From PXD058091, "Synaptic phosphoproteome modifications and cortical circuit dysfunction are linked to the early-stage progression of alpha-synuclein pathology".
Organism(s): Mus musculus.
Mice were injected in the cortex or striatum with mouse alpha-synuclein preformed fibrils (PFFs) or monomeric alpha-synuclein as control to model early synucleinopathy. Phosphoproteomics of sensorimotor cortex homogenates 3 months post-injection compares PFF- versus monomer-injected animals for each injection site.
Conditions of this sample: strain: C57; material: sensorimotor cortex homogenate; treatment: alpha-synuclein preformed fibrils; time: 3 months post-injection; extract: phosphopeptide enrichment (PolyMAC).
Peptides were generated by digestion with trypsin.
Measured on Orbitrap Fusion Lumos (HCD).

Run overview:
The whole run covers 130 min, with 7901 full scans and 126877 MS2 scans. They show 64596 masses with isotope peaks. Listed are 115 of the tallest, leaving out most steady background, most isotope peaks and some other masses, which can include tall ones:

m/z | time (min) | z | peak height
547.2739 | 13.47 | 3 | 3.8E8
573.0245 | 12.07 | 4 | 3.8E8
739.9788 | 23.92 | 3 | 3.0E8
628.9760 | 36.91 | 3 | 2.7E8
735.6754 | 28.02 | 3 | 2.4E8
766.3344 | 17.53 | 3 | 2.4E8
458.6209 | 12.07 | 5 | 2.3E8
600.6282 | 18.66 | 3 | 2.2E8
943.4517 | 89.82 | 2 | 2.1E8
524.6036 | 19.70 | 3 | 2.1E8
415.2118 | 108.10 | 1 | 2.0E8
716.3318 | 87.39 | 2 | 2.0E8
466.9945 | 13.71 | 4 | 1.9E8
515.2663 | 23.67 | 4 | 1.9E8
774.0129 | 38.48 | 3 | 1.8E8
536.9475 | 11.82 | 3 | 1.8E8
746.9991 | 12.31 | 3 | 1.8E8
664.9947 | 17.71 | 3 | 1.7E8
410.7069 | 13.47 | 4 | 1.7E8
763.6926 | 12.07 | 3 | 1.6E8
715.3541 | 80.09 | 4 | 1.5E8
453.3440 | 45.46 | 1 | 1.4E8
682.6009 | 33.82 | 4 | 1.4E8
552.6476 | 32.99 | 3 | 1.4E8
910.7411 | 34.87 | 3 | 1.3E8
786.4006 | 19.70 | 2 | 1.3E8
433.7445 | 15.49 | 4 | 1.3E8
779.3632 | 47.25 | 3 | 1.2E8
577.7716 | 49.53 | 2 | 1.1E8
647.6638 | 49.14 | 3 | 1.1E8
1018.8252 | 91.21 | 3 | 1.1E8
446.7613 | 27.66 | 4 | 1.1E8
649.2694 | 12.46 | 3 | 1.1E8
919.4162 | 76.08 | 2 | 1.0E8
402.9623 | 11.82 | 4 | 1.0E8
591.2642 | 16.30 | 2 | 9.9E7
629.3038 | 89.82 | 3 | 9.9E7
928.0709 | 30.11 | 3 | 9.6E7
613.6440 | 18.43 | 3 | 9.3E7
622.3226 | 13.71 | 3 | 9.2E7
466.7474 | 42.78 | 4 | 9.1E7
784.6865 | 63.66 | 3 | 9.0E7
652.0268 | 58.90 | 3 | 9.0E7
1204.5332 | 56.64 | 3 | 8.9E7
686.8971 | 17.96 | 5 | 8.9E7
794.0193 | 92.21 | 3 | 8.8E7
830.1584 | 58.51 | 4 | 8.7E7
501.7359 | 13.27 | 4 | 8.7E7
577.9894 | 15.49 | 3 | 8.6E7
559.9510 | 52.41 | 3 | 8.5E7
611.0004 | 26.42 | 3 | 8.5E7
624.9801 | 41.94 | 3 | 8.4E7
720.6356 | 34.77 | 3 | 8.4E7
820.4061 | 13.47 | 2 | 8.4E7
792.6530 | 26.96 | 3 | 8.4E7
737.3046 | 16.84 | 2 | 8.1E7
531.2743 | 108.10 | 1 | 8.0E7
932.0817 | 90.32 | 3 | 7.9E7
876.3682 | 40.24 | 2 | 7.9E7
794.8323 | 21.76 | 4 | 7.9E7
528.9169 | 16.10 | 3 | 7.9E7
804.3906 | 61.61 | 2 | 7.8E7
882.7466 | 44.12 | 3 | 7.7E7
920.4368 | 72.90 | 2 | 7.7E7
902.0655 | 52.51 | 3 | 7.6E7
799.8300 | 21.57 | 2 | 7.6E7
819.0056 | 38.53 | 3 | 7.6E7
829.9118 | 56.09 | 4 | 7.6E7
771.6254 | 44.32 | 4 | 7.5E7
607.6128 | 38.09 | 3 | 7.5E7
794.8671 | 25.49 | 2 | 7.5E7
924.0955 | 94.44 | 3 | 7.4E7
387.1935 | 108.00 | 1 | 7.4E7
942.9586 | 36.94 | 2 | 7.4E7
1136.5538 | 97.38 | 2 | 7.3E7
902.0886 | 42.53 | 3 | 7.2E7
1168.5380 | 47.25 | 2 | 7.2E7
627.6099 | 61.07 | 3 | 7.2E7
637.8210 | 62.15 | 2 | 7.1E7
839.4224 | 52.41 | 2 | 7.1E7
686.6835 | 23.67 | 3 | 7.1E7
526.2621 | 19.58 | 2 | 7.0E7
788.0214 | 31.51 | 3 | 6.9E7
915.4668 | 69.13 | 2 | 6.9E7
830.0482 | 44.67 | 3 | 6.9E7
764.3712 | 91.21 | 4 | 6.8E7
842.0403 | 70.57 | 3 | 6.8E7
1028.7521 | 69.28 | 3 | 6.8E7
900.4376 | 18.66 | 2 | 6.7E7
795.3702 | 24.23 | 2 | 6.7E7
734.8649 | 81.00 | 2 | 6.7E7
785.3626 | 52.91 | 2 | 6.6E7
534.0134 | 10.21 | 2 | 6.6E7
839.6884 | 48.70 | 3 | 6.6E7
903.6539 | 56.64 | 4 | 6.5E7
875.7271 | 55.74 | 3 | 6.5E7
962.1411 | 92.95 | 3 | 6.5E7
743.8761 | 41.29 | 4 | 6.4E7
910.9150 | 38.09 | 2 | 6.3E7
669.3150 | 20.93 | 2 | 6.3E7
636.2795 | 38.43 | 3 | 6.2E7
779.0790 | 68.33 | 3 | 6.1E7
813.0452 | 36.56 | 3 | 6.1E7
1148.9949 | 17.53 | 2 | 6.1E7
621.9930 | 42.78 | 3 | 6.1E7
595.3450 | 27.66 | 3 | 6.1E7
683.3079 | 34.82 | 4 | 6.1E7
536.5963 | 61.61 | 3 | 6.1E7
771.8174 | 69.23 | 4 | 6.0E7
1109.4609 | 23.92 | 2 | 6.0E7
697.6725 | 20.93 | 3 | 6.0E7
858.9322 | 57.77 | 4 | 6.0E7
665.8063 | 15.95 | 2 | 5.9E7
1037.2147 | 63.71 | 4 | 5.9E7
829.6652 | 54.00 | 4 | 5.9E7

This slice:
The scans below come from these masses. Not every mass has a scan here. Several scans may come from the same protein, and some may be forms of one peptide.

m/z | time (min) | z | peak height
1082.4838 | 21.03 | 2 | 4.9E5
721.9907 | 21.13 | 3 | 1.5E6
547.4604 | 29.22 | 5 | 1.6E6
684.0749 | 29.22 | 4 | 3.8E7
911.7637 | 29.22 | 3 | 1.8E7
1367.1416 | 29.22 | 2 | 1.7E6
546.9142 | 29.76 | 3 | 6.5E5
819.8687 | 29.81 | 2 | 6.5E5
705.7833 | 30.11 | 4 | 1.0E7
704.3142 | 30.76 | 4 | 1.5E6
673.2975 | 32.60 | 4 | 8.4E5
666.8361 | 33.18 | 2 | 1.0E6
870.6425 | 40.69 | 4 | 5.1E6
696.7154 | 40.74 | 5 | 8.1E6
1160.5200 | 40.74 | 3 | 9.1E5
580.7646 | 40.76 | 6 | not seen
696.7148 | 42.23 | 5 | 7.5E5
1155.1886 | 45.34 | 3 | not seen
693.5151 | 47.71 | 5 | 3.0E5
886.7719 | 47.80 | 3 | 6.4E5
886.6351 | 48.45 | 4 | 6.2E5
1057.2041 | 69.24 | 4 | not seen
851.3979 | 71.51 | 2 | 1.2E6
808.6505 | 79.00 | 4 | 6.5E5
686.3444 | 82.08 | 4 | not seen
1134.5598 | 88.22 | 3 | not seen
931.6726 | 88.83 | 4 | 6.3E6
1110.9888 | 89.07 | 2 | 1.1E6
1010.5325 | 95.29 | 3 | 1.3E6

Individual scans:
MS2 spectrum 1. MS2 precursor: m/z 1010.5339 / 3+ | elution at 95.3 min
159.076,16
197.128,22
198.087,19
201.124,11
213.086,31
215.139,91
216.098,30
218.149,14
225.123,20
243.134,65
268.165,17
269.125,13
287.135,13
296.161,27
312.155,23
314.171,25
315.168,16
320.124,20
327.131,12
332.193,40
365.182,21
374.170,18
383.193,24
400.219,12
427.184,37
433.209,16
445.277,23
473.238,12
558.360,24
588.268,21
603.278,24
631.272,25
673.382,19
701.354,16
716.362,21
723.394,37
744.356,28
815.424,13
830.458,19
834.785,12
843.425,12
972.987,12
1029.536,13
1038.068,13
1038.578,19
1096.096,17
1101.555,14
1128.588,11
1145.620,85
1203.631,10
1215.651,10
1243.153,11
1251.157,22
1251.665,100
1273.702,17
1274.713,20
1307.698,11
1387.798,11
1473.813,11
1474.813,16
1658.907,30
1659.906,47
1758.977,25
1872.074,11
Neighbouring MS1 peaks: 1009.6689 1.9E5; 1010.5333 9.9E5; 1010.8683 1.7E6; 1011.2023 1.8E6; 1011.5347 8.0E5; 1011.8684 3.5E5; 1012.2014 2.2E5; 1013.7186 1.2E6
Ion assignments:
mz,ion
218.15,y2
332.19,y3
445.28,y4
558.36,y5
673.38,y6
1145.62,y10
1273.70,y11
1473.81,y13
1658.91,y16
1038.07,y20^2+
1251.16,y24^2+
243.13,b2
314.17,b3
201.12,y2-NH3
315.17,y3-NH3
1128.59,y10-NH3
225.12,b2-H2O
296.16,b3-H2O
383.19,b4-H2O
215.14,a2
198.09,int. GAS-H2O
216.10,int. GAS
269.13,int. ASQ-H2O
287.14,int. ASQ
312.16,int. PDV
320.12,int. DGF
374.17,int. PEF
400.22,int. LASQ
427.18,int. PDVD
433.21,int. DGFL
473.24,int. PEFV
588.27,int. PEFVD
631.27,int. PDVDGF
701.35,int. PEFVDI
1038.58,y20^2+ isotope
1274.71,y11 isotope
1474.81,y13 isotope
1659.91,y16 isotope
Interpretation: ELASQPDVDGFLVGGASLKPEFVDIINAK 90%

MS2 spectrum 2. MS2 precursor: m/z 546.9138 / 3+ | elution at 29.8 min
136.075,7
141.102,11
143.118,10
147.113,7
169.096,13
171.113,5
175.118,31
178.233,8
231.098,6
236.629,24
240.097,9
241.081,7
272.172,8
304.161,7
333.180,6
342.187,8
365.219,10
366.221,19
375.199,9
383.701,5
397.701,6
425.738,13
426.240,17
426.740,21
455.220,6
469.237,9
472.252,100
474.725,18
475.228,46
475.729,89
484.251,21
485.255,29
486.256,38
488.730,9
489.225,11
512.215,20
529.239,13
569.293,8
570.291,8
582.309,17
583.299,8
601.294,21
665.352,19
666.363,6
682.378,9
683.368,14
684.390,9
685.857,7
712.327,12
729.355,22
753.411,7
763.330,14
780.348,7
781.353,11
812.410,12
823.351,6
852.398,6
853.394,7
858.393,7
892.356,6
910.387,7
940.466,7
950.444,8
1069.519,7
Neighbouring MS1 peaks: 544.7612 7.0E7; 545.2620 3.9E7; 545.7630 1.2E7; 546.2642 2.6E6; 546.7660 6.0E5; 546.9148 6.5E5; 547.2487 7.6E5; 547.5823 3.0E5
Ion assignments:
mz,ion
175.12,y1
304.16,y2
375.20,y3
472.25,y4
236.63,y4^2+
601.29,y5
729.36,y6
858.39,y7
910.39,b7
455.22,y4-NH3
712.33,y6-NH3
469.24,b4-H3PO4
582.31,b5-H3PO4
683.37,b6-H3PO4
763.33,b6-H2O
342.19,b6-H3PO4^2+
812.41,b7-H3PO4
940.47,b8-H3PO4
1069.52,b9-H3PO4
Interpretation: WRGS[Phospho]LTEQEPAER 95%

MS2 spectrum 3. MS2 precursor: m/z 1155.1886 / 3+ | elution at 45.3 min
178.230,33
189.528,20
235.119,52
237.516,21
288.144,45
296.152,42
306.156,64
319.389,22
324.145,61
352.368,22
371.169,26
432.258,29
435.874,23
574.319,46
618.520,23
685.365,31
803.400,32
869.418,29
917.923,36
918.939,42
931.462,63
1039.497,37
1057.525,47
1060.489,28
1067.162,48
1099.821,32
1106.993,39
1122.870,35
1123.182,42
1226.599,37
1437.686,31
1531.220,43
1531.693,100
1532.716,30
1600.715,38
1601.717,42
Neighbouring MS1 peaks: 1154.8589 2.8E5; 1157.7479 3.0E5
Ion assignments:
mz,ion
432.26,y4
803.40,y9
931.46,y10
306.16,b3
1601.72,b31^2+
1437.69,y29-H3PO4^2+
288.14,b3-H2O
917.92,b18-H3PO4^2+
Interpretation: APHWTSASLTEAAAHPHS[Phospho]PEMKDQGGAGEGLSR 80%

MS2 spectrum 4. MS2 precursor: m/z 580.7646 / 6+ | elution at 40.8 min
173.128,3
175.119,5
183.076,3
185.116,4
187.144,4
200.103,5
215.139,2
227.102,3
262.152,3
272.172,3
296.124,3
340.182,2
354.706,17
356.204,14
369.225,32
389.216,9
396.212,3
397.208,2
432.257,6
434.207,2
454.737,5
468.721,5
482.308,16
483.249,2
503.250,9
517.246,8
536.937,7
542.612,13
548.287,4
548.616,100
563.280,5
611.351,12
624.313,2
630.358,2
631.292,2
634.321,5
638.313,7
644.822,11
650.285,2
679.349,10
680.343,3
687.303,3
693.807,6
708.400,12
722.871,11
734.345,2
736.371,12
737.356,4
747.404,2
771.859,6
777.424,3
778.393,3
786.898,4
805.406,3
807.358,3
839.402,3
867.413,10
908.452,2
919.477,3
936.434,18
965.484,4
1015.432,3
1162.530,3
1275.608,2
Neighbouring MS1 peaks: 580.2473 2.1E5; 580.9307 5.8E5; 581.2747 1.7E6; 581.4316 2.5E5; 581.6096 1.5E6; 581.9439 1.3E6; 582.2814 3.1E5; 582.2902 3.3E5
Ion assignments:
mz,ion
175.12,y1
262.15,y2
432.26,y4
650.29,y18^3+
Interpretation: APHWTSASLTEAAAHPHS[Phospho]PEM[Oxidation]KDQGGAGEGLSR 35%; alternatively C[Carbamidomethyl]GSLPTHEDC[Carbamidomethyl]SYRVPDGAAFPESEGLSGALGSR 5%; alternatively APHWTS[Phospho]ASLTEAAAHPHSPEM[Oxidation]KDQGGAGEGLSR 5%

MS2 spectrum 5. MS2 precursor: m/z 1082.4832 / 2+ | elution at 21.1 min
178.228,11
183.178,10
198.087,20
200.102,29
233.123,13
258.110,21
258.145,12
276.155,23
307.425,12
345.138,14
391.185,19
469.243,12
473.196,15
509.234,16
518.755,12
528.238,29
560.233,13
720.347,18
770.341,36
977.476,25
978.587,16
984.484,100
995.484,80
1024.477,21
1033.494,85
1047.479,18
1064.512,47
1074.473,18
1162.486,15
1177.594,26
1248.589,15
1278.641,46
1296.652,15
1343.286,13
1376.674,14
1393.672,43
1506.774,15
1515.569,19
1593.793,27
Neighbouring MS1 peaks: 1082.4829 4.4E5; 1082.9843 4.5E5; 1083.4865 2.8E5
Ion assignments:
mz,ion
276.16,y2
391.19,y3
528.24,y4
770.34,y6
995.48,y8
1162.49,y9
473.20,b5
560.23,b6
258.15,y2-H2O
977.48,y8-H2O
1064.51,y9-H3PO4
1177.59,y10-H3PO4
1278.64,y11-H3PO4
1393.67,y12-H3PO4
1506.77,y13-H3PO4
1593.79,y14-H3PO4
198.09,b3-H2O
1296.65,b13-H3PO4
1033.49,prec-H3PO4^2+
200.10,int. AQ
258.11,int. QE
345.14,int. QES
Interpretation: GSAQESLDTIS[Phospho]PKNQHDEK 99%

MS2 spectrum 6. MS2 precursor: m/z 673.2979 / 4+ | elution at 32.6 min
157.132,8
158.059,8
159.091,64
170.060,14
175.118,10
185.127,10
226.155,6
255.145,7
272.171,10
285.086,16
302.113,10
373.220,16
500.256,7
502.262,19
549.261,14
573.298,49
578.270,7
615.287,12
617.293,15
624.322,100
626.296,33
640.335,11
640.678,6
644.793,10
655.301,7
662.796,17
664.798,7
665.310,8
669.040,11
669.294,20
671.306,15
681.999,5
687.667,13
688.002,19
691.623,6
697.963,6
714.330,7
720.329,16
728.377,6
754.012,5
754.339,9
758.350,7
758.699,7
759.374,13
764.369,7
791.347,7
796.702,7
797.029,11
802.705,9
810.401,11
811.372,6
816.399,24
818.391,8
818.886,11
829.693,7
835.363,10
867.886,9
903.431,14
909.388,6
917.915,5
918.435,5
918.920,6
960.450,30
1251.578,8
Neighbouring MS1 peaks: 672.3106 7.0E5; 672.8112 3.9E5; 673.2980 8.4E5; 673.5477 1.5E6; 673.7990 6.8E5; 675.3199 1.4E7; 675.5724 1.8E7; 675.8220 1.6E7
Ion assignments:
mz,ion
175.12,y1
272.17,y2
373.22,y3
502.26,y4
573.30,y5
759.37,y6
816.40,y7
903.43,y8
960.45,y9
549.26,y10^2+
1251.58,y12
626.30,y12^2+
720.33,y19^3+
754.01,y20^3+
797.03,y21^3+
835.36,y22^3+
302.11,b2
255.15,y2-NH3
617.29,y12-H2O^2+
671.31,b11-H3PO4^2+
669.04,prec-NH3^4+
226.16,int. PK
159.09,imm W
669.29,prec-NH3^4+ isotope
Interpretation: WDETPKTERDT[Phospho]PGHGSGWAETPR 75%; alternatively WDET[Phospho]PKTERDTPGHGSGWAETPR 15%; alternatively WDETPKT[Phospho]ERDTPGHGSGWAETPR 10%

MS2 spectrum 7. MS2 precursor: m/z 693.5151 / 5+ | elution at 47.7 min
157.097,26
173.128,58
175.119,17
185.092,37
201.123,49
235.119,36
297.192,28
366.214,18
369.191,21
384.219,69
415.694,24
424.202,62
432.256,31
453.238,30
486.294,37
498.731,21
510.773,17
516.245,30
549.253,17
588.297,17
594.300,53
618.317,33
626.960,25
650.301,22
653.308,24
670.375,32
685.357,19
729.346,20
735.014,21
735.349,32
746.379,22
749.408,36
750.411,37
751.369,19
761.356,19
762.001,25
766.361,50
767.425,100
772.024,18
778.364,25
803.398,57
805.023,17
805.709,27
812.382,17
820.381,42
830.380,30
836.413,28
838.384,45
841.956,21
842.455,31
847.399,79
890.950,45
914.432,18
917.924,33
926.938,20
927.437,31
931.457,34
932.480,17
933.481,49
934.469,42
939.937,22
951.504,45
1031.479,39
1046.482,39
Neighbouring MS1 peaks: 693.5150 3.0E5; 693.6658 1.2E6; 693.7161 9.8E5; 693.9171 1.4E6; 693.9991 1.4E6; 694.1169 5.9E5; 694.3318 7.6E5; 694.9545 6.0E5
Ion assignments:
mz,ion
175.12,y1
432.26,y4
618.32,y6
746.38,y8
803.40,y9
931.46,y10
1046.48,y11
653.31,y13^2+
838.38,b8
766.36,b15^2+
729.35,y8-NH3
914.43,y10-NH3
820.38,b8-H2O
917.92,b18-H3PO4^2+
Interpretation: APHWTSASLTEAAAHPHS[Phospho]PEMKDQGGAGEGLSR 45%; alternatively APHWTSASLT[Phospho]EAAAHPHSPEMKDQGGAGEGLSR 30%; alternatively APHWT[Phospho]SASLTEAAAHPHSPEMKDQGGAGEGLSR 5%; alternatively APHWTS[Phospho]ASLTEAAAHPHSPEMKDQGGAGEGLSR 5%

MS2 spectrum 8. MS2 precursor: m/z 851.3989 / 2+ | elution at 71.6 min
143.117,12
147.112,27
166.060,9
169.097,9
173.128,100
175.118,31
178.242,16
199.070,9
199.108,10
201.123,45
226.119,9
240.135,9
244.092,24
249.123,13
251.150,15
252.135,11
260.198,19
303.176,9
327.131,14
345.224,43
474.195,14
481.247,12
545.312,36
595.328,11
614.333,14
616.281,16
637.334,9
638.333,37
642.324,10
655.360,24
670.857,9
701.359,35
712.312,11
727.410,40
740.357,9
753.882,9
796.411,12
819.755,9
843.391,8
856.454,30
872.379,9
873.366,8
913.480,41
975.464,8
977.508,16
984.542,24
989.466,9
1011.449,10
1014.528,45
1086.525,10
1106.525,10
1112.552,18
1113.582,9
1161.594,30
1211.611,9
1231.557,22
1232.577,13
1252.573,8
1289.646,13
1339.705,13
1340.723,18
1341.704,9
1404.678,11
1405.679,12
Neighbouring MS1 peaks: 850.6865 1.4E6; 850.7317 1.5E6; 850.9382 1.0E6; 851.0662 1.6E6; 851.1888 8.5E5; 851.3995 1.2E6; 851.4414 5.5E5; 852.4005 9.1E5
Ion assignments:
mz,ion
147.11,y1
260.20,y2
545.31,y5
712.31,y6
1011.45,y9
201.12,b2
614.33,y6-H3PO4
727.41,y7-H3PO4
856.45,y8-H3PO4
913.48,y9-H3PO4
1014.53,y10-H3PO4
1161.59,y11-H3PO4
1289.65,y13-H3PO4
173.13,a2
Interpretation: VTNGAFTGEIS[Phospho]PGMIK 99%

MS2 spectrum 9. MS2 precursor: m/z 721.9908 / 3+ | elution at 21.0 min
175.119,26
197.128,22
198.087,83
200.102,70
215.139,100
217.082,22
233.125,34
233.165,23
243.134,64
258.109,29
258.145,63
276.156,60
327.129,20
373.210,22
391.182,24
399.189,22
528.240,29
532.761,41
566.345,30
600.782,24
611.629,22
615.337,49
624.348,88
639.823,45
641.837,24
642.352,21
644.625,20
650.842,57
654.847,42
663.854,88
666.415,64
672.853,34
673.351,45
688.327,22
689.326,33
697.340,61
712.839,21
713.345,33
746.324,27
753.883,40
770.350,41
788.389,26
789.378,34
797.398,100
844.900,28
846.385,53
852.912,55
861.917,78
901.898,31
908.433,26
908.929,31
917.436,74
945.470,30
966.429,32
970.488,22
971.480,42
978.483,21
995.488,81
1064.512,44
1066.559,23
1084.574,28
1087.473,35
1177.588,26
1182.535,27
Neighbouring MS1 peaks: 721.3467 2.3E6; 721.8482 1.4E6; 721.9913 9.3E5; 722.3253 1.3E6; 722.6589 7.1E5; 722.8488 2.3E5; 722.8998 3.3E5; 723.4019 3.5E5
The same neutral mass as scan 5, in a different charge state and at about the same time. Recurring here: that scan's y2, y3, y4, y6 and y8.
Ion assignments:
mz,ion
276.16,y2
391.18,y3
528.24,y4
770.35,y6
995.49,y8
746.32,y12^2+
846.39,y14^2+
258.15,y2-H2O
1064.51,y9-H3PO4
532.76,y9-H3PO4^2+
1177.59,y10-H3PO4
639.82,y11-H3PO4^2+
697.34,y12-H3PO4^2+
753.88,y13-H3PO4^2+
797.40,y14-H3PO4^2+
861.92,y15-H3PO4^2+
901.90,y15-H2O^2+
966.43,y16-NH3^2+
198.09,b3-H2O
327.13,b4-NH3
689.33,prec-H3PO4^3+
Interpretation: GSAQESLDTIS[Phospho]PKNQHDEK 99%

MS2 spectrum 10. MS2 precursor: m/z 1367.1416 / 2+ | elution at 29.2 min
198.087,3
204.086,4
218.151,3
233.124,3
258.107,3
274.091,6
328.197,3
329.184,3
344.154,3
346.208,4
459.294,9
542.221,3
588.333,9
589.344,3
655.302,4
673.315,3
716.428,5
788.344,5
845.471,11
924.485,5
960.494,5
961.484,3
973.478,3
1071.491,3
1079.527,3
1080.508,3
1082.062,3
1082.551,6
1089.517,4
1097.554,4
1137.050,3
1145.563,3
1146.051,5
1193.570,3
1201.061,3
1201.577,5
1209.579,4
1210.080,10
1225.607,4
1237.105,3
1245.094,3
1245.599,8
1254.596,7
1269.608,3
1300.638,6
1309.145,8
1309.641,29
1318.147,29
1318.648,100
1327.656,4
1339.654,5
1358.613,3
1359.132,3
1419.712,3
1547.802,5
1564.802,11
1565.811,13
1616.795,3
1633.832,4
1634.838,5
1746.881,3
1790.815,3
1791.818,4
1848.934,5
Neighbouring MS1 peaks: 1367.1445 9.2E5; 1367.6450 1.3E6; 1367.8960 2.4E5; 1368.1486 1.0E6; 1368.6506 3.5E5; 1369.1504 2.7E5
Compared with scan 5, the neutral mass is about 569.32 Da heavier. Moved by the same mass: scan 5's y2 to 845.47 (y7 here), y3 to 960.49 (y8 here), y4 to 1097.55 (y9 here), y6 to 1339.65 (y11 here), y8 to 1564.80 (y13 here).
Ion assignments:
mz,ion
218.15,y2
346.21,y3
459.29,y4
588.33,y5
716.43,y6
845.47,y7
960.49,y8
1097.55,y9
1225.61,y10
1339.65,y11
1564.80,y13
973.48,y16^2+
344.15,b4
673.32,b7
788.34,b8
328.20,y3-H2O
329.18,y3-NH3
1633.83,y14-H3PO4
924.49,y16-H3PO4^2+
1082.06,y19-H3PO4^2+
198.09,b3-H2O
542.22,b6-H2O
655.30,b7-H2O
1071.49,b11-H3PO4
1790.82,b17-H3PO4
1145.56,b21-H3PO4^2+
1209.58,b22-H3PO4^2+
1245.09,b23-H3PO4^2+
1318.15,prec-H3PO4^2+
1358.61,prec-NH3^2+
1210.08,b22-H3PO4^2+ isotope
1245.60,b23-H3PO4^2+ isotope
1565.81,y13 isotope
1634.84,y14-H3PO4 isotope
1791.82,b17-H3PO4 isotope
Interpretation: GSAQESLDTIS[Phospho]PKNQHDEKELQAK 90%; alternatively GSAQESLDT[Phospho]ISPKNQHDEKELQAK 10%

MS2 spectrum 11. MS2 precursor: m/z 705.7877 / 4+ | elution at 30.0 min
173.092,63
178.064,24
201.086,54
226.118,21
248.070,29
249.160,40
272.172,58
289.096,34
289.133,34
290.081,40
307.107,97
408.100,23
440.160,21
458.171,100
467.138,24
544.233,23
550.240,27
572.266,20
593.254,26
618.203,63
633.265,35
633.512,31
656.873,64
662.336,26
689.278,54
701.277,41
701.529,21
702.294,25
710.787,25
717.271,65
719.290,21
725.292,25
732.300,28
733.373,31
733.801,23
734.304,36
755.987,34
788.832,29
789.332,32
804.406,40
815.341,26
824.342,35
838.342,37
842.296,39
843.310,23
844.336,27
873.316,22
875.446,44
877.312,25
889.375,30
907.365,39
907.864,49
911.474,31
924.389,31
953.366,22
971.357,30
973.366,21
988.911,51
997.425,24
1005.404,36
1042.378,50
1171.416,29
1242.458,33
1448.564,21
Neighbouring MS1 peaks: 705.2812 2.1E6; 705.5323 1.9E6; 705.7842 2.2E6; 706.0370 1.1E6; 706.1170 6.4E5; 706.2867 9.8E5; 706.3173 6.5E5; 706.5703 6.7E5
Ion assignments: none
Interpretation: unidentified

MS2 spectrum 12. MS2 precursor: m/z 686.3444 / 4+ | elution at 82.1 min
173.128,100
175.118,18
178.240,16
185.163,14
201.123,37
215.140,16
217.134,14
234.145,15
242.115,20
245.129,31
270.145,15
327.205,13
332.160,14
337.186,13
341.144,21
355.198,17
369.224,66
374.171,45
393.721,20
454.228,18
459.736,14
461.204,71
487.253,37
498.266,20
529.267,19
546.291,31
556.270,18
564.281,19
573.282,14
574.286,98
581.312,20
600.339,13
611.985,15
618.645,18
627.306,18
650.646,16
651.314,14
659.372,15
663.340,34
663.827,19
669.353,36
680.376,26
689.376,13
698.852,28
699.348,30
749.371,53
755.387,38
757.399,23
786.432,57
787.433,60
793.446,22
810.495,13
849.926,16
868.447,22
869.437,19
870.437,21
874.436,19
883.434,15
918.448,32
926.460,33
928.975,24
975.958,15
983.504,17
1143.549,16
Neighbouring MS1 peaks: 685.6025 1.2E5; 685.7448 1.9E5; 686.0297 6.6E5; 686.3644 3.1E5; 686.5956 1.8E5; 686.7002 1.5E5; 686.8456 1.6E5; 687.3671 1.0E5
Ion assignments:
mz,ion
175.12,y1
369.22,y3
498.27,y4
627.31,y5
1143.55,y9
650.65,y17^3+
581.31,b7
680.38,b8
793.45,b9
698.85,y12-H3PO4^2+
749.37,y13-H3PO4^2+
926.46,y17-H3PO4^2+
564.28,b7-NH3
663.34,b8-NH3
242.12,int. PGS
327.21,int. NLV
355.20,int. LPGS
699.35,y12-H3PO4^2+ isotope
Interpretation: AAGPGNLVLPGSLTAS[Phospho]LEC[Carbamidomethyl]VKEEPPR 80%; alternatively AAGPGNLVLPGSLT[Phospho]ASLEC[Carbamidomethyl]VKEEPPR 5%

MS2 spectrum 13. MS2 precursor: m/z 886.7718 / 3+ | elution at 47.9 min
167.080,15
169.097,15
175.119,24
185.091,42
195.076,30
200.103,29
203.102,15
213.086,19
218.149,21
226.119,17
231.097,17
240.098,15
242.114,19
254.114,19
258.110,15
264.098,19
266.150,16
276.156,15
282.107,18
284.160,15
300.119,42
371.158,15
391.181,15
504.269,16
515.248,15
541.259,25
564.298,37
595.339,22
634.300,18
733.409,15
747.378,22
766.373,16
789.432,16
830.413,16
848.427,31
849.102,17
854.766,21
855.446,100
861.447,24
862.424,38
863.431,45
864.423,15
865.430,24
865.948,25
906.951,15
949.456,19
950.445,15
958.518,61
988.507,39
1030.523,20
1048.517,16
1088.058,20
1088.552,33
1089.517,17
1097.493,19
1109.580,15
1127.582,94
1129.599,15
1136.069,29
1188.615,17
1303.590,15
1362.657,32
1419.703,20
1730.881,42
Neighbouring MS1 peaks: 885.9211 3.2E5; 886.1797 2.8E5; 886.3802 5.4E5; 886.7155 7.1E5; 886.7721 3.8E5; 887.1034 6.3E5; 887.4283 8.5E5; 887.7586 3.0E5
Ion assignments:
mz,ion
276.16,y2
391.18,y3
504.27,y4
733.41,y6
958.52,y8
1188.62,y10
865.43,y15^2+
231.10,b2
213.09,b2-H2O
300.12,b3-H2O
371.16,b4-H2O
203.10,a2
Interpretation: ETSAPSVQEPTLTETEPQTKLDEK 90%

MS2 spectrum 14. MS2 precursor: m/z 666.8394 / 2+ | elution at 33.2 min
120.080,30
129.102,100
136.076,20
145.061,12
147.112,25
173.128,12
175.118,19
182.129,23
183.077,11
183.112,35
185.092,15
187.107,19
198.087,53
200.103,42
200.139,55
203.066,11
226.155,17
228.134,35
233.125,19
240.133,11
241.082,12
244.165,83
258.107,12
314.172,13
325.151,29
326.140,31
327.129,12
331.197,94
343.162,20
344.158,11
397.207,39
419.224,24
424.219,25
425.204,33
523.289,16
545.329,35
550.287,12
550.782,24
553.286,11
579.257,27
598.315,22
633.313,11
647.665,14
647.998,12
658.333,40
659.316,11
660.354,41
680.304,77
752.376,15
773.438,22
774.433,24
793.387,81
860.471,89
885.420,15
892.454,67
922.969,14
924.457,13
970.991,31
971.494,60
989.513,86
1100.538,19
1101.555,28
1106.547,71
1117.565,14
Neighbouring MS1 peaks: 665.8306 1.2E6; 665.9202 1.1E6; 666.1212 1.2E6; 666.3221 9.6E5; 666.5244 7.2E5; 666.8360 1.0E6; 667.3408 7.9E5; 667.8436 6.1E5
Ion assignments:
mz,ion
147.11,y1
244.17,y2
331.20,y3
545.33,y5
660.35,y6
773.44,y7
860.47,y8
989.51,y9
1117.57,y10
145.06,b2
344.16,b4
129.10,y1-H2O
226.16,y2-H2O
314.17,y3-NH3
971.49,y9-H2O
1100.54,y10-NH3
550.29,y10-H2O^2+
550.78,y10-NH3^2+
198.09,b3-H2O
327.13,b4-NH3
Interpretation: GSAQESLDTISPK 99%
Probably co-isolated: QVDVVITC[Carbamidomethyl]TGNK, charge 2, m/z 667.34; its peaks: b2 228.13, b3 343.16, y4 419.22, y5 579.26, y6 680.30, y7 793.39, y8 892.45, y10 1106.55

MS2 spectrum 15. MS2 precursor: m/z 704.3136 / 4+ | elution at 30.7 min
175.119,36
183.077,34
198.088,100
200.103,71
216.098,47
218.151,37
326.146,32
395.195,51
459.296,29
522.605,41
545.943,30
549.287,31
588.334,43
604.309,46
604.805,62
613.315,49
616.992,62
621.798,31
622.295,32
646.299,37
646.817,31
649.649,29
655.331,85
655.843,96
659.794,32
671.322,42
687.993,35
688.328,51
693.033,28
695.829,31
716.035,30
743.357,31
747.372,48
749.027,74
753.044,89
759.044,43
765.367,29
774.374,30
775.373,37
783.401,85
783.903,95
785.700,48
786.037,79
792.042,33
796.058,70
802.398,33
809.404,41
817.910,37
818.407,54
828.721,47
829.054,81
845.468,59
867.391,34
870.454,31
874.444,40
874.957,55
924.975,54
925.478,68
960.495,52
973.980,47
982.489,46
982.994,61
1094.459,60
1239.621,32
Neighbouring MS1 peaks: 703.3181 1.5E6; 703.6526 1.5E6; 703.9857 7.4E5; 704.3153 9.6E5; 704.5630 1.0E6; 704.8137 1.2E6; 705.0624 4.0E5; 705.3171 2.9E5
Relative to scan 10, the neutral mass is about 80.96 Da heavier. The peaks in common include that scan's y2, y4, y5, y7 and y8.
Ion assignments:
mz,ion
218.15,y2
459.30,y4
588.33,y5
845.47,y7
960.50,y8
549.29,y9^2+
613.32,y10^2+
783.40,y13^2+
522.61,y13^3+
973.98,y16^2+
649.65,y16^3+
687.99,y17^3+
216.10,b3
604.31,y10-H2O^2+
604.81,y10-NH3^2+
817.91,y14-H2O^2+
818.41,y14-NH3^2+
874.44,y15-H2O^2+
874.96,y15-NH3^2+
924.98,y16-H3PO4^2+
982.49,y17-H3PO4^2+
198.09,b3-H2O
326.15,b4-H2O
688.33,y17^3+ isotope
783.90,y13^2+ isotope
925.48,y16-H3PO4^2+ isotope
982.99,y17-H3PO4^2+ isotope
Interpretation: GSAQES[Phospho]LDT[Phospho]ISPKN[Deamidated]QHDEKELQAK 70%; alternatively GSAQES[Phospho]LDT[Phospho]ISPKNQ[Deamidated]HDEKELQAK 10%

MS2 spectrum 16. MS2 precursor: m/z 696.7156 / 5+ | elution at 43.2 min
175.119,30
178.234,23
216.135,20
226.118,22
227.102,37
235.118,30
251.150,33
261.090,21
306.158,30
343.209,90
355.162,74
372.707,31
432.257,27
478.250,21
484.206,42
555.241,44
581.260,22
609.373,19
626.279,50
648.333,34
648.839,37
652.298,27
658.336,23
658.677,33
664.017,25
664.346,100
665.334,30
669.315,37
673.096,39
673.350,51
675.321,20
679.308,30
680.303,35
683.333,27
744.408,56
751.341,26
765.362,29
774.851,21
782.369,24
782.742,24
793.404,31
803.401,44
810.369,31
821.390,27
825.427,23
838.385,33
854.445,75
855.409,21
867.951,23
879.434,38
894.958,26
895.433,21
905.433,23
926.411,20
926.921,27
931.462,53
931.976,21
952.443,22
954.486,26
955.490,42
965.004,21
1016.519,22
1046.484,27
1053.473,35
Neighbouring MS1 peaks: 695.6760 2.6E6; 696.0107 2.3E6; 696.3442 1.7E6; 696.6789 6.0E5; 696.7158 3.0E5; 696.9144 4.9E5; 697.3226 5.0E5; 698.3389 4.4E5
Ion assignments:
mz,ion
175.12,y1
432.26,y4
803.40,y9
931.46,y10
1046.48,y11
306.16,b3
838.39,b8
652.30,y13-H2O^2+
765.36,y15-H2O^2+
Interpretation: APHWTSASLTEAAAHPHS[Phospho]PEM[Oxidation]KDQGGAGEGLSR 55%; alternatively APHWTSASLT[Phospho]EAAAHPHSPEM[Oxidation]KDQGGAGEGLSR 25%

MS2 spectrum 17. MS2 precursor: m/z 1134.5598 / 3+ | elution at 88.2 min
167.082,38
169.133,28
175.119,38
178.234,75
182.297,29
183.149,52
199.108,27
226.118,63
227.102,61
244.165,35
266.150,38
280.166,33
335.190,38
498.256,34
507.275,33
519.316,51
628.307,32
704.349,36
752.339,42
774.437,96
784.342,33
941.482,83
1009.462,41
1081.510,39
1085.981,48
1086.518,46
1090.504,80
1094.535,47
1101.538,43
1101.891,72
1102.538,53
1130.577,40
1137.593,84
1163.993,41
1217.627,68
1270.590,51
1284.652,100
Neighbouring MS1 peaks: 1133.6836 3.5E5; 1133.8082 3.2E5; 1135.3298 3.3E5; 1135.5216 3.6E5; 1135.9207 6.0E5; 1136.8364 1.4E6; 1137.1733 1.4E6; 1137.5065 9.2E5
Ion assignments:
mz,ion
335.19,y3
519.32,y5
774.44,y8
1130.58,y11
1217.63,y12
941.48,b9
1137.59,b11
1284.65,b12
1101.54,prec-H3PO4^3+
Interpretation: VSEGPRPFAPVFFQS[Phospho]DDKVSLQDPSALATSK isolated at M+1 55%

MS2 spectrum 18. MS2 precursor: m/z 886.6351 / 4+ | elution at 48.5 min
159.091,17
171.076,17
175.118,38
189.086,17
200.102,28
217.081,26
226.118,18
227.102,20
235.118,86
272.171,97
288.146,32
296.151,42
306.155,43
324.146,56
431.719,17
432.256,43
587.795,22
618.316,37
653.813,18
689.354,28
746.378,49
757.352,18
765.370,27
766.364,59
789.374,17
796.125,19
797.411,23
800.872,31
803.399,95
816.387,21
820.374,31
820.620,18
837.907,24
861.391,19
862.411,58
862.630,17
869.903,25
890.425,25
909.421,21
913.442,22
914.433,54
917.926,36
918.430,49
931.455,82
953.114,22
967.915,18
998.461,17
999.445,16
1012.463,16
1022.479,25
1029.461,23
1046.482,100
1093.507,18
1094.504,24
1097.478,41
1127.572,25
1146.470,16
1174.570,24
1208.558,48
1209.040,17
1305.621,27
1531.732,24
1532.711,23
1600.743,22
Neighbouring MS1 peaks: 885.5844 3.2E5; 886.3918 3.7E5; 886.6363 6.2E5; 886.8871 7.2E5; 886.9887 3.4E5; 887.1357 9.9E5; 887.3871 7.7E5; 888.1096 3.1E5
Ion assignments:
mz,ion
175.12,y1
432.26,y4
618.32,y6
689.35,y7
746.38,y8
803.40,y9
931.46,y10
1046.48,y11
1174.57,y12
587.80,y12^2+
1305.62,y13
1531.73,y15
766.36,y15^2+
306.16,b3
913.44,y10-H2O
914.43,y10-NH3
1029.46,y11-NH3
1600.74,y16-H3PO4
800.87,y16-H3PO4^2+
917.93,y18-H3PO4^2+
1097.48,y21-H2O^2+
288.15,b3-H2O
820.37,b8-H3PO4
757.35,b15-H3PO4^2+
227.10,int. PE
235.12,int. PH
296.15,int. HW-CO
324.15,int. HW
159.09,imm W
918.43,y18-H3PO4^2+ isotope
Interpretation: APHWTS[Phospho]ASLTEAAAHPHS[Phospho]PEMKDQGGAGEGLSR 45%; alternatively APHWTSAS[Phospho]LTEAAAHPHS[Phospho]PEMKDQGGAGEGLSR 30%; alternatively APHWT[Phospho]SASLTEAAAHPHS[Phospho]PEMKDQGGAGEGLSR 10%; alternatively APHWTSASLT[Phospho]EAAAHPHS[Phospho]PEMKDQGGAGEGLSR 5%

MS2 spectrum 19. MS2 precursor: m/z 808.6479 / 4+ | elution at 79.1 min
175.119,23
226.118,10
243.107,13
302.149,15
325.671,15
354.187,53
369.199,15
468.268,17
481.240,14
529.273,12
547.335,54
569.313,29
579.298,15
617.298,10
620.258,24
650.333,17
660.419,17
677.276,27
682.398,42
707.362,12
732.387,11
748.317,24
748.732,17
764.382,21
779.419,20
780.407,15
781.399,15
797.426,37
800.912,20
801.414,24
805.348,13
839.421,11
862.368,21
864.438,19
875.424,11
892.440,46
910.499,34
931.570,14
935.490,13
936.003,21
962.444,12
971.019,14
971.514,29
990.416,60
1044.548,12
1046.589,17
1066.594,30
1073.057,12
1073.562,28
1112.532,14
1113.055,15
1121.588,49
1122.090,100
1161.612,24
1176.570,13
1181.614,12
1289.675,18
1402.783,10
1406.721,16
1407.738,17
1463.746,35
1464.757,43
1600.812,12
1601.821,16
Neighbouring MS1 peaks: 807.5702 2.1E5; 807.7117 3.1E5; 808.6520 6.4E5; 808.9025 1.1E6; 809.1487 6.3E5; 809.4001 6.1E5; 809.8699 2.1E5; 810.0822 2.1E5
Ion assignments:
mz,ion
175.12,y1
369.20,y3
468.27,y4
569.31,y5
682.40,y6
797.43,y7
910.50,y8
1066.59,y10
1181.61,y11
1406.72,y13
1463.75,y14
732.39,y14^2+
1600.81,y15
800.91,y15^2+
935.49,y18^2+
971.02,y19^2+
1044.55,y20^2+
1073.06,y21^2+
1121.59,y22^2+
620.26,b6
677.28,b7
748.32,b8
805.35,b9
862.37,b10
990.42,b11
779.42,y7-H2O
780.41,y7-NH3
1113.06,y22-NH3^2+
354.19,b4-H3PO4
579.30,b7-H3PO4
650.33,b8-H3PO4
325.67,b8-H3PO4^2+
707.36,b9-H3PO4
764.38,b10-H3PO4
892.44,b11-H3PO4
864.44,b20-H3PO4^2+
1112.53,b25-H3PO4^2+
226.12,int. QP
243.11,int. GGQ
302.15,int. PGF
529.27,int. PGFAGV
801.41,y15^2+ isotope
971.51,y19^2+ isotope
1073.56,y21^2+ isotope
1122.09,y22^2+ isotope
1464.76,y14 isotope
1601.82,y15 isotope
Interpretation: RAGS[Phospho]PAGAGGQPGFAGVLHGPQDGVIDLTVGHR 99%

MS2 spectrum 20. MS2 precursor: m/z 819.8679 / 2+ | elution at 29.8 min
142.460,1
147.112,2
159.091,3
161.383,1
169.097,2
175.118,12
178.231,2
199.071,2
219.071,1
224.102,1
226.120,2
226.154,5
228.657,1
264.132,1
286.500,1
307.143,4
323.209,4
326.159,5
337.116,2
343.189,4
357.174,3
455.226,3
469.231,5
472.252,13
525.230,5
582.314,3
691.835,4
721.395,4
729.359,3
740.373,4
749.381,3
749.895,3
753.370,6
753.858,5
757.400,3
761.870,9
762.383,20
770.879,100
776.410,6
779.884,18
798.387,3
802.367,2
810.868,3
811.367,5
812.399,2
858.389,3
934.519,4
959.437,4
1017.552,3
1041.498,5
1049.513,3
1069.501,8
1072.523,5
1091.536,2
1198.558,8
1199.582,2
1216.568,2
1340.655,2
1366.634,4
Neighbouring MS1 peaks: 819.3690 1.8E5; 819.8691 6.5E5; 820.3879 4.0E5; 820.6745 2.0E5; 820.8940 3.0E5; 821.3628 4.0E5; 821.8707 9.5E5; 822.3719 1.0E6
The same neutral mass as scan 2, in a different charge state and at about the same time. The peaks in common include scan 2's y1, y4, y6 and y7.
Ion assignments:
mz,ion
175.12,y1
472.25,y4
729.36,y6
858.39,y7
959.44,y8
1072.52,y9
343.19,b2
455.23,y4-NH3
1198.56,y11-H3PO4
326.16,b2-NH3
469.23,b4-H3PO4
582.31,b5-H3PO4
812.40,b7-H3PO4
1069.50,b9-H3PO4
1366.63,b12-H3PO4
770.88,prec-H3PO4^2+
810.87,prec-H2O^2+
811.37,prec-NH3^2+
169.10,int. PA
159.09,imm W
Interpretation: WRGS[Phospho]LTEQEPAER 99%

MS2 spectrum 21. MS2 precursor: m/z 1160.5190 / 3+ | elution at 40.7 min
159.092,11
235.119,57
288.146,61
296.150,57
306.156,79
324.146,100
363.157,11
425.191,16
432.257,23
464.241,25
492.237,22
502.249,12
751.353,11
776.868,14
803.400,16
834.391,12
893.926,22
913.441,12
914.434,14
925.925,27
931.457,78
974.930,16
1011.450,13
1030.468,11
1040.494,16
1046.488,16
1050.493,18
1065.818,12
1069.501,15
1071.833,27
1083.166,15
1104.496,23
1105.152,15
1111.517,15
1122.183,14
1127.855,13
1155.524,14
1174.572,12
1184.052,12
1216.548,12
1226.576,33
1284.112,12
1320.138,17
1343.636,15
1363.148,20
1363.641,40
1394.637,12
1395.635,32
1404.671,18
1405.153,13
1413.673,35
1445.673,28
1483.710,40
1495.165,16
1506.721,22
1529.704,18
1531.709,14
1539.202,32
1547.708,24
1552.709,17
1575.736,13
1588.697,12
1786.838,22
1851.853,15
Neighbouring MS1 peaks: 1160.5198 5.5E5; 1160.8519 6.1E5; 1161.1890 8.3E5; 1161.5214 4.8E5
Ion assignments:
mz,ion
432.26,y4
803.40,y9
931.46,y10
1046.49,y11
1174.57,y12
1547.71,y15
974.93,y18^2+
306.16,b3
492.24,b4
751.35,b7
1531.71,b15
913.44,y10-H2O
914.43,y10-NH3
1483.71,y15-CH4SO
1529.70,y15-H2O
925.93,y18-H3PO4^2+
1445.67,y29-H3PO4^2+
288.15,b3-H2O
1104.50,b21-H3PO4^2+
464.24,a4
1127.86,prec-H3PO4^3+
425.19,int. HWT
159.09,imm W
Interpretation: APHWTSASLTEAAAHPHS[Phospho]PEM[Oxidation]KDQGGAGEGLSR 90%

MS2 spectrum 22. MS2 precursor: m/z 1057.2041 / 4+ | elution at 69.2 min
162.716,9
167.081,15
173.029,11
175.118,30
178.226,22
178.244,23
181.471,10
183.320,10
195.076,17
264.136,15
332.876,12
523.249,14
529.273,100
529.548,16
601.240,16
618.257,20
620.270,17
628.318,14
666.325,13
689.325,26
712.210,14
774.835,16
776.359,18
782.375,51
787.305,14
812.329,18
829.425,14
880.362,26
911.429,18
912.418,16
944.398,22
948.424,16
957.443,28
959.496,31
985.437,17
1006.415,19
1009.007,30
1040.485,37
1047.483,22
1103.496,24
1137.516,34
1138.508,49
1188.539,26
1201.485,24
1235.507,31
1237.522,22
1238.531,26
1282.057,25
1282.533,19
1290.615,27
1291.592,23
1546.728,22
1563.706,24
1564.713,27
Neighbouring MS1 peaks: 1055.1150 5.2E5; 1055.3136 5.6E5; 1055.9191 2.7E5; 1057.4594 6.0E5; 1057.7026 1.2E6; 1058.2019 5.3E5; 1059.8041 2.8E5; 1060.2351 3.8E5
Ion assignments:
mz,ion
175.12,y1
529.27,y4
880.36,y7
1235.51,y10
618.26,y10^2+
1137.52,y30^3+
944.40,b9
1201.49,b12
782.38,y7-H3PO4
911.43,y8-H3PO4
1040.49,y9-H3PO4
1563.71,y14-H3PO4
1103.50,b12-H3PO4
1564.71,y14-H3PO4 isotope
Interpretation: ASQPS[Phospho]PPAQEAGYSTLAQSYTPDHPSELPEEPSS[Phospho]PQER 25%; alternatively ASQPS[Phospho]PPAQEAGYSTLAQSYTPDHPSELPEEPS[Phospho]SPQER 10%; alternatively ASQPSPPAQEAGYSTLAQSYT[Phospho]PDHPSELPEEPSS[Phospho]PQER 5%

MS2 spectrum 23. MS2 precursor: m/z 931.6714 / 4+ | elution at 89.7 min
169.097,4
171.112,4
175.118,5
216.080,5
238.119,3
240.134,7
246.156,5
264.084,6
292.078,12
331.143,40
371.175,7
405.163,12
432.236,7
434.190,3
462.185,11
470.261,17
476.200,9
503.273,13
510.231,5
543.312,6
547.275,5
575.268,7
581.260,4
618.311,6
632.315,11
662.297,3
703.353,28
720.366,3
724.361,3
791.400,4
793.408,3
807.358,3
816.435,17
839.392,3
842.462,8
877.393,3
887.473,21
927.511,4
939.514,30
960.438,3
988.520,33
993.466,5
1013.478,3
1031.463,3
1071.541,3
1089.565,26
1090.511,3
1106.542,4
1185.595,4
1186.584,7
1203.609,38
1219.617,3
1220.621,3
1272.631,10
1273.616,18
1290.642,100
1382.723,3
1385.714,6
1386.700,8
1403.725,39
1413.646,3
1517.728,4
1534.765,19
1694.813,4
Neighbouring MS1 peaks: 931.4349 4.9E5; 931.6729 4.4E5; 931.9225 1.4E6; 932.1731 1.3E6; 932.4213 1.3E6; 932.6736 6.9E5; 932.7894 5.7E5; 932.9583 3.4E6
Ion assignments:
mz,ion
543.31,y5
842.46,y8
939.51,y9
470.26,y9^2+
510.23,b5
720.37,b7
791.40,b8
993.47,b10
1106.54,b11
1219.62,b12
1220.62,b12 isotope
Interpretation: GHDLSPLASDILTNTSGSMDEGDDY[Phospho]LPPTTPAVEK 70%; alternatively GHDLSPLASDILTNTS[Phospho]GSMDEGDDYLPPTTPAVEK 5%; alternatively GHDLSPLASDILTNTSGS[Phospho]MDEGDDYLPPTTPAVEK 5%

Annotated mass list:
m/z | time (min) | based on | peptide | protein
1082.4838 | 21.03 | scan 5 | GSAQESLDTIS[Phospho]PKNQHDEK | Map2
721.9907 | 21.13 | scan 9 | GSAQESLDTIS[Phospho]PKNQHDEK | Map2
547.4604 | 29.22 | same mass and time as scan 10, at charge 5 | GSAQESLDTIS[Phospho]PKNQHDEKELQAK (site uncertain) | Map2
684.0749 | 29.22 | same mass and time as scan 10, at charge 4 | GSAQESLDTIS[Phospho]PKNQHDEKELQAK (site uncertain) | Map2
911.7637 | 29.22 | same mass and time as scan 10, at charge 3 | GSAQESLDTIS[Phospho]PKNQHDEKELQAK (site uncertain) | Map2
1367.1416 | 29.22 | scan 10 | GSAQESLDTIS[Phospho]PKNQHDEKELQAK (site uncertain) | Map2
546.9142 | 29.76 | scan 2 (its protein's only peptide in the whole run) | WRGS[Phospho]LTEQEPAER | Ppp1r12b (rests on one peptide)
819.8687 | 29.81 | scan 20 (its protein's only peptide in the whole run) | WRGS[Phospho]LTEQEPAER | Ppp1r12b (rests on one peptide)
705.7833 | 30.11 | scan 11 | unknown | -
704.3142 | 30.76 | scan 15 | GSAQES[Phospho]LDT[Phospho]ISPKN[Deamidated]QHDEKELQAK (uncertain) | Map2, if the peptide is right
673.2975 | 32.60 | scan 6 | WDETPKTERDT[Phospho]PGHGSGWAETPR (site uncertain) | Sf3b1
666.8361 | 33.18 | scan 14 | GSAQESLDTISPK | Map2
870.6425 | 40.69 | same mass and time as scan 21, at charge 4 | APHWTSASLTEAAAHPHS[Phospho]PEM[Oxidation]KDQGGAGEGLSR | Map2
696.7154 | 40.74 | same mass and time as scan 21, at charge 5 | APHWTSASLTEAAAHPHS[Phospho]PEM[Oxidation]KDQGGAGEGLSR | Map2
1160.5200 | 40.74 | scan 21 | APHWTSASLTEAAAHPHS[Phospho]PEM[Oxidation]KDQGGAGEGLSR | Map2
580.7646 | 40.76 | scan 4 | APHWTSASLTEAAAHPHS[Phospho]PEM[Oxidation]KDQGGAGEGLSR (only a guess) | Map2, if the peptide is right
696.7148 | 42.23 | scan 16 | APHWTSASLTEAAAHPHS[Phospho]PEM[Oxidation]KDQGGAGEGLSR (uncertain) | Map2, if the peptide is right
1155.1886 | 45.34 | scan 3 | APHWTSASLTEAAAHPHS[Phospho]PEMKDQGGAGEGLSR (uncertain) | Map2, if the peptide is right
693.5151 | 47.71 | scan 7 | APHWTSASLTEAAAHPHS[Phospho]PEMKDQGGAGEGLSR (site uncertain) | Map2
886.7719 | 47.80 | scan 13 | ETSAPSVQEPTLTETEPQTKLDEK | Map2
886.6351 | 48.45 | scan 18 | APHWTS[Phospho]ASLTEAAAHPHS[Phospho]PEMKDQGGAGEGLSR (site uncertain) | Map2
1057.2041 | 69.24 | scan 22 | ASQPS[Phospho]PPAQEAGYSTLAQSYTPDHPSELPEEPSS[Phospho]PQER (only a guess) | Map2, if the peptide is right
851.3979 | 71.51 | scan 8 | VTNGAFTGEIS[Phospho]PGMIK | Tpi1
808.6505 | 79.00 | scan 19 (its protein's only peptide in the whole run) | RAGS[Phospho]PAGAGGQPGFAGVLHGPQDGVIDLTVGHR | Sobp (rests on one peptide)
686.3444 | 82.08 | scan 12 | AAGPGNLVLPGSLTAS[Phospho]LEC[Carbamidomethyl]VKEEPPR (site uncertain) | Amer2
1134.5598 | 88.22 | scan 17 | VSEGPRPFAPVFFQS[Phospho]DDKVSLQDPSALATSK isolated at M+1 (uncertain) | Map2, if the peptide is right
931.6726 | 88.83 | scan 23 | GHDLSPLASDILTNTSGSMDEGDDY[Phospho]LPPTTPAVEK (uncertain) | Map2, if the peptide is right
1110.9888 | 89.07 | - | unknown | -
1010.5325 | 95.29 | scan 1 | ELASQPDVDGFLVGGASLKPEFVDIINAK | Tpi1

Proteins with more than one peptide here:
- Scans 1 and 8: 2 peptides of Triosephosphate isomerase (Tpi1, P17751). These scans cover residues 70-85 and 220-248 of its 249 residues.
- Scans 5, 7, 9, 10, 13, 14, 18 and 21: 5 peptides of Microtubule-associated protein 2 (Map2, P20357). These scans cover residues 11-43, 420-443 and 598-621 of its 1828 residues. Scans 3, 4, 15, 16, 17, 22 and 23 may belong here too.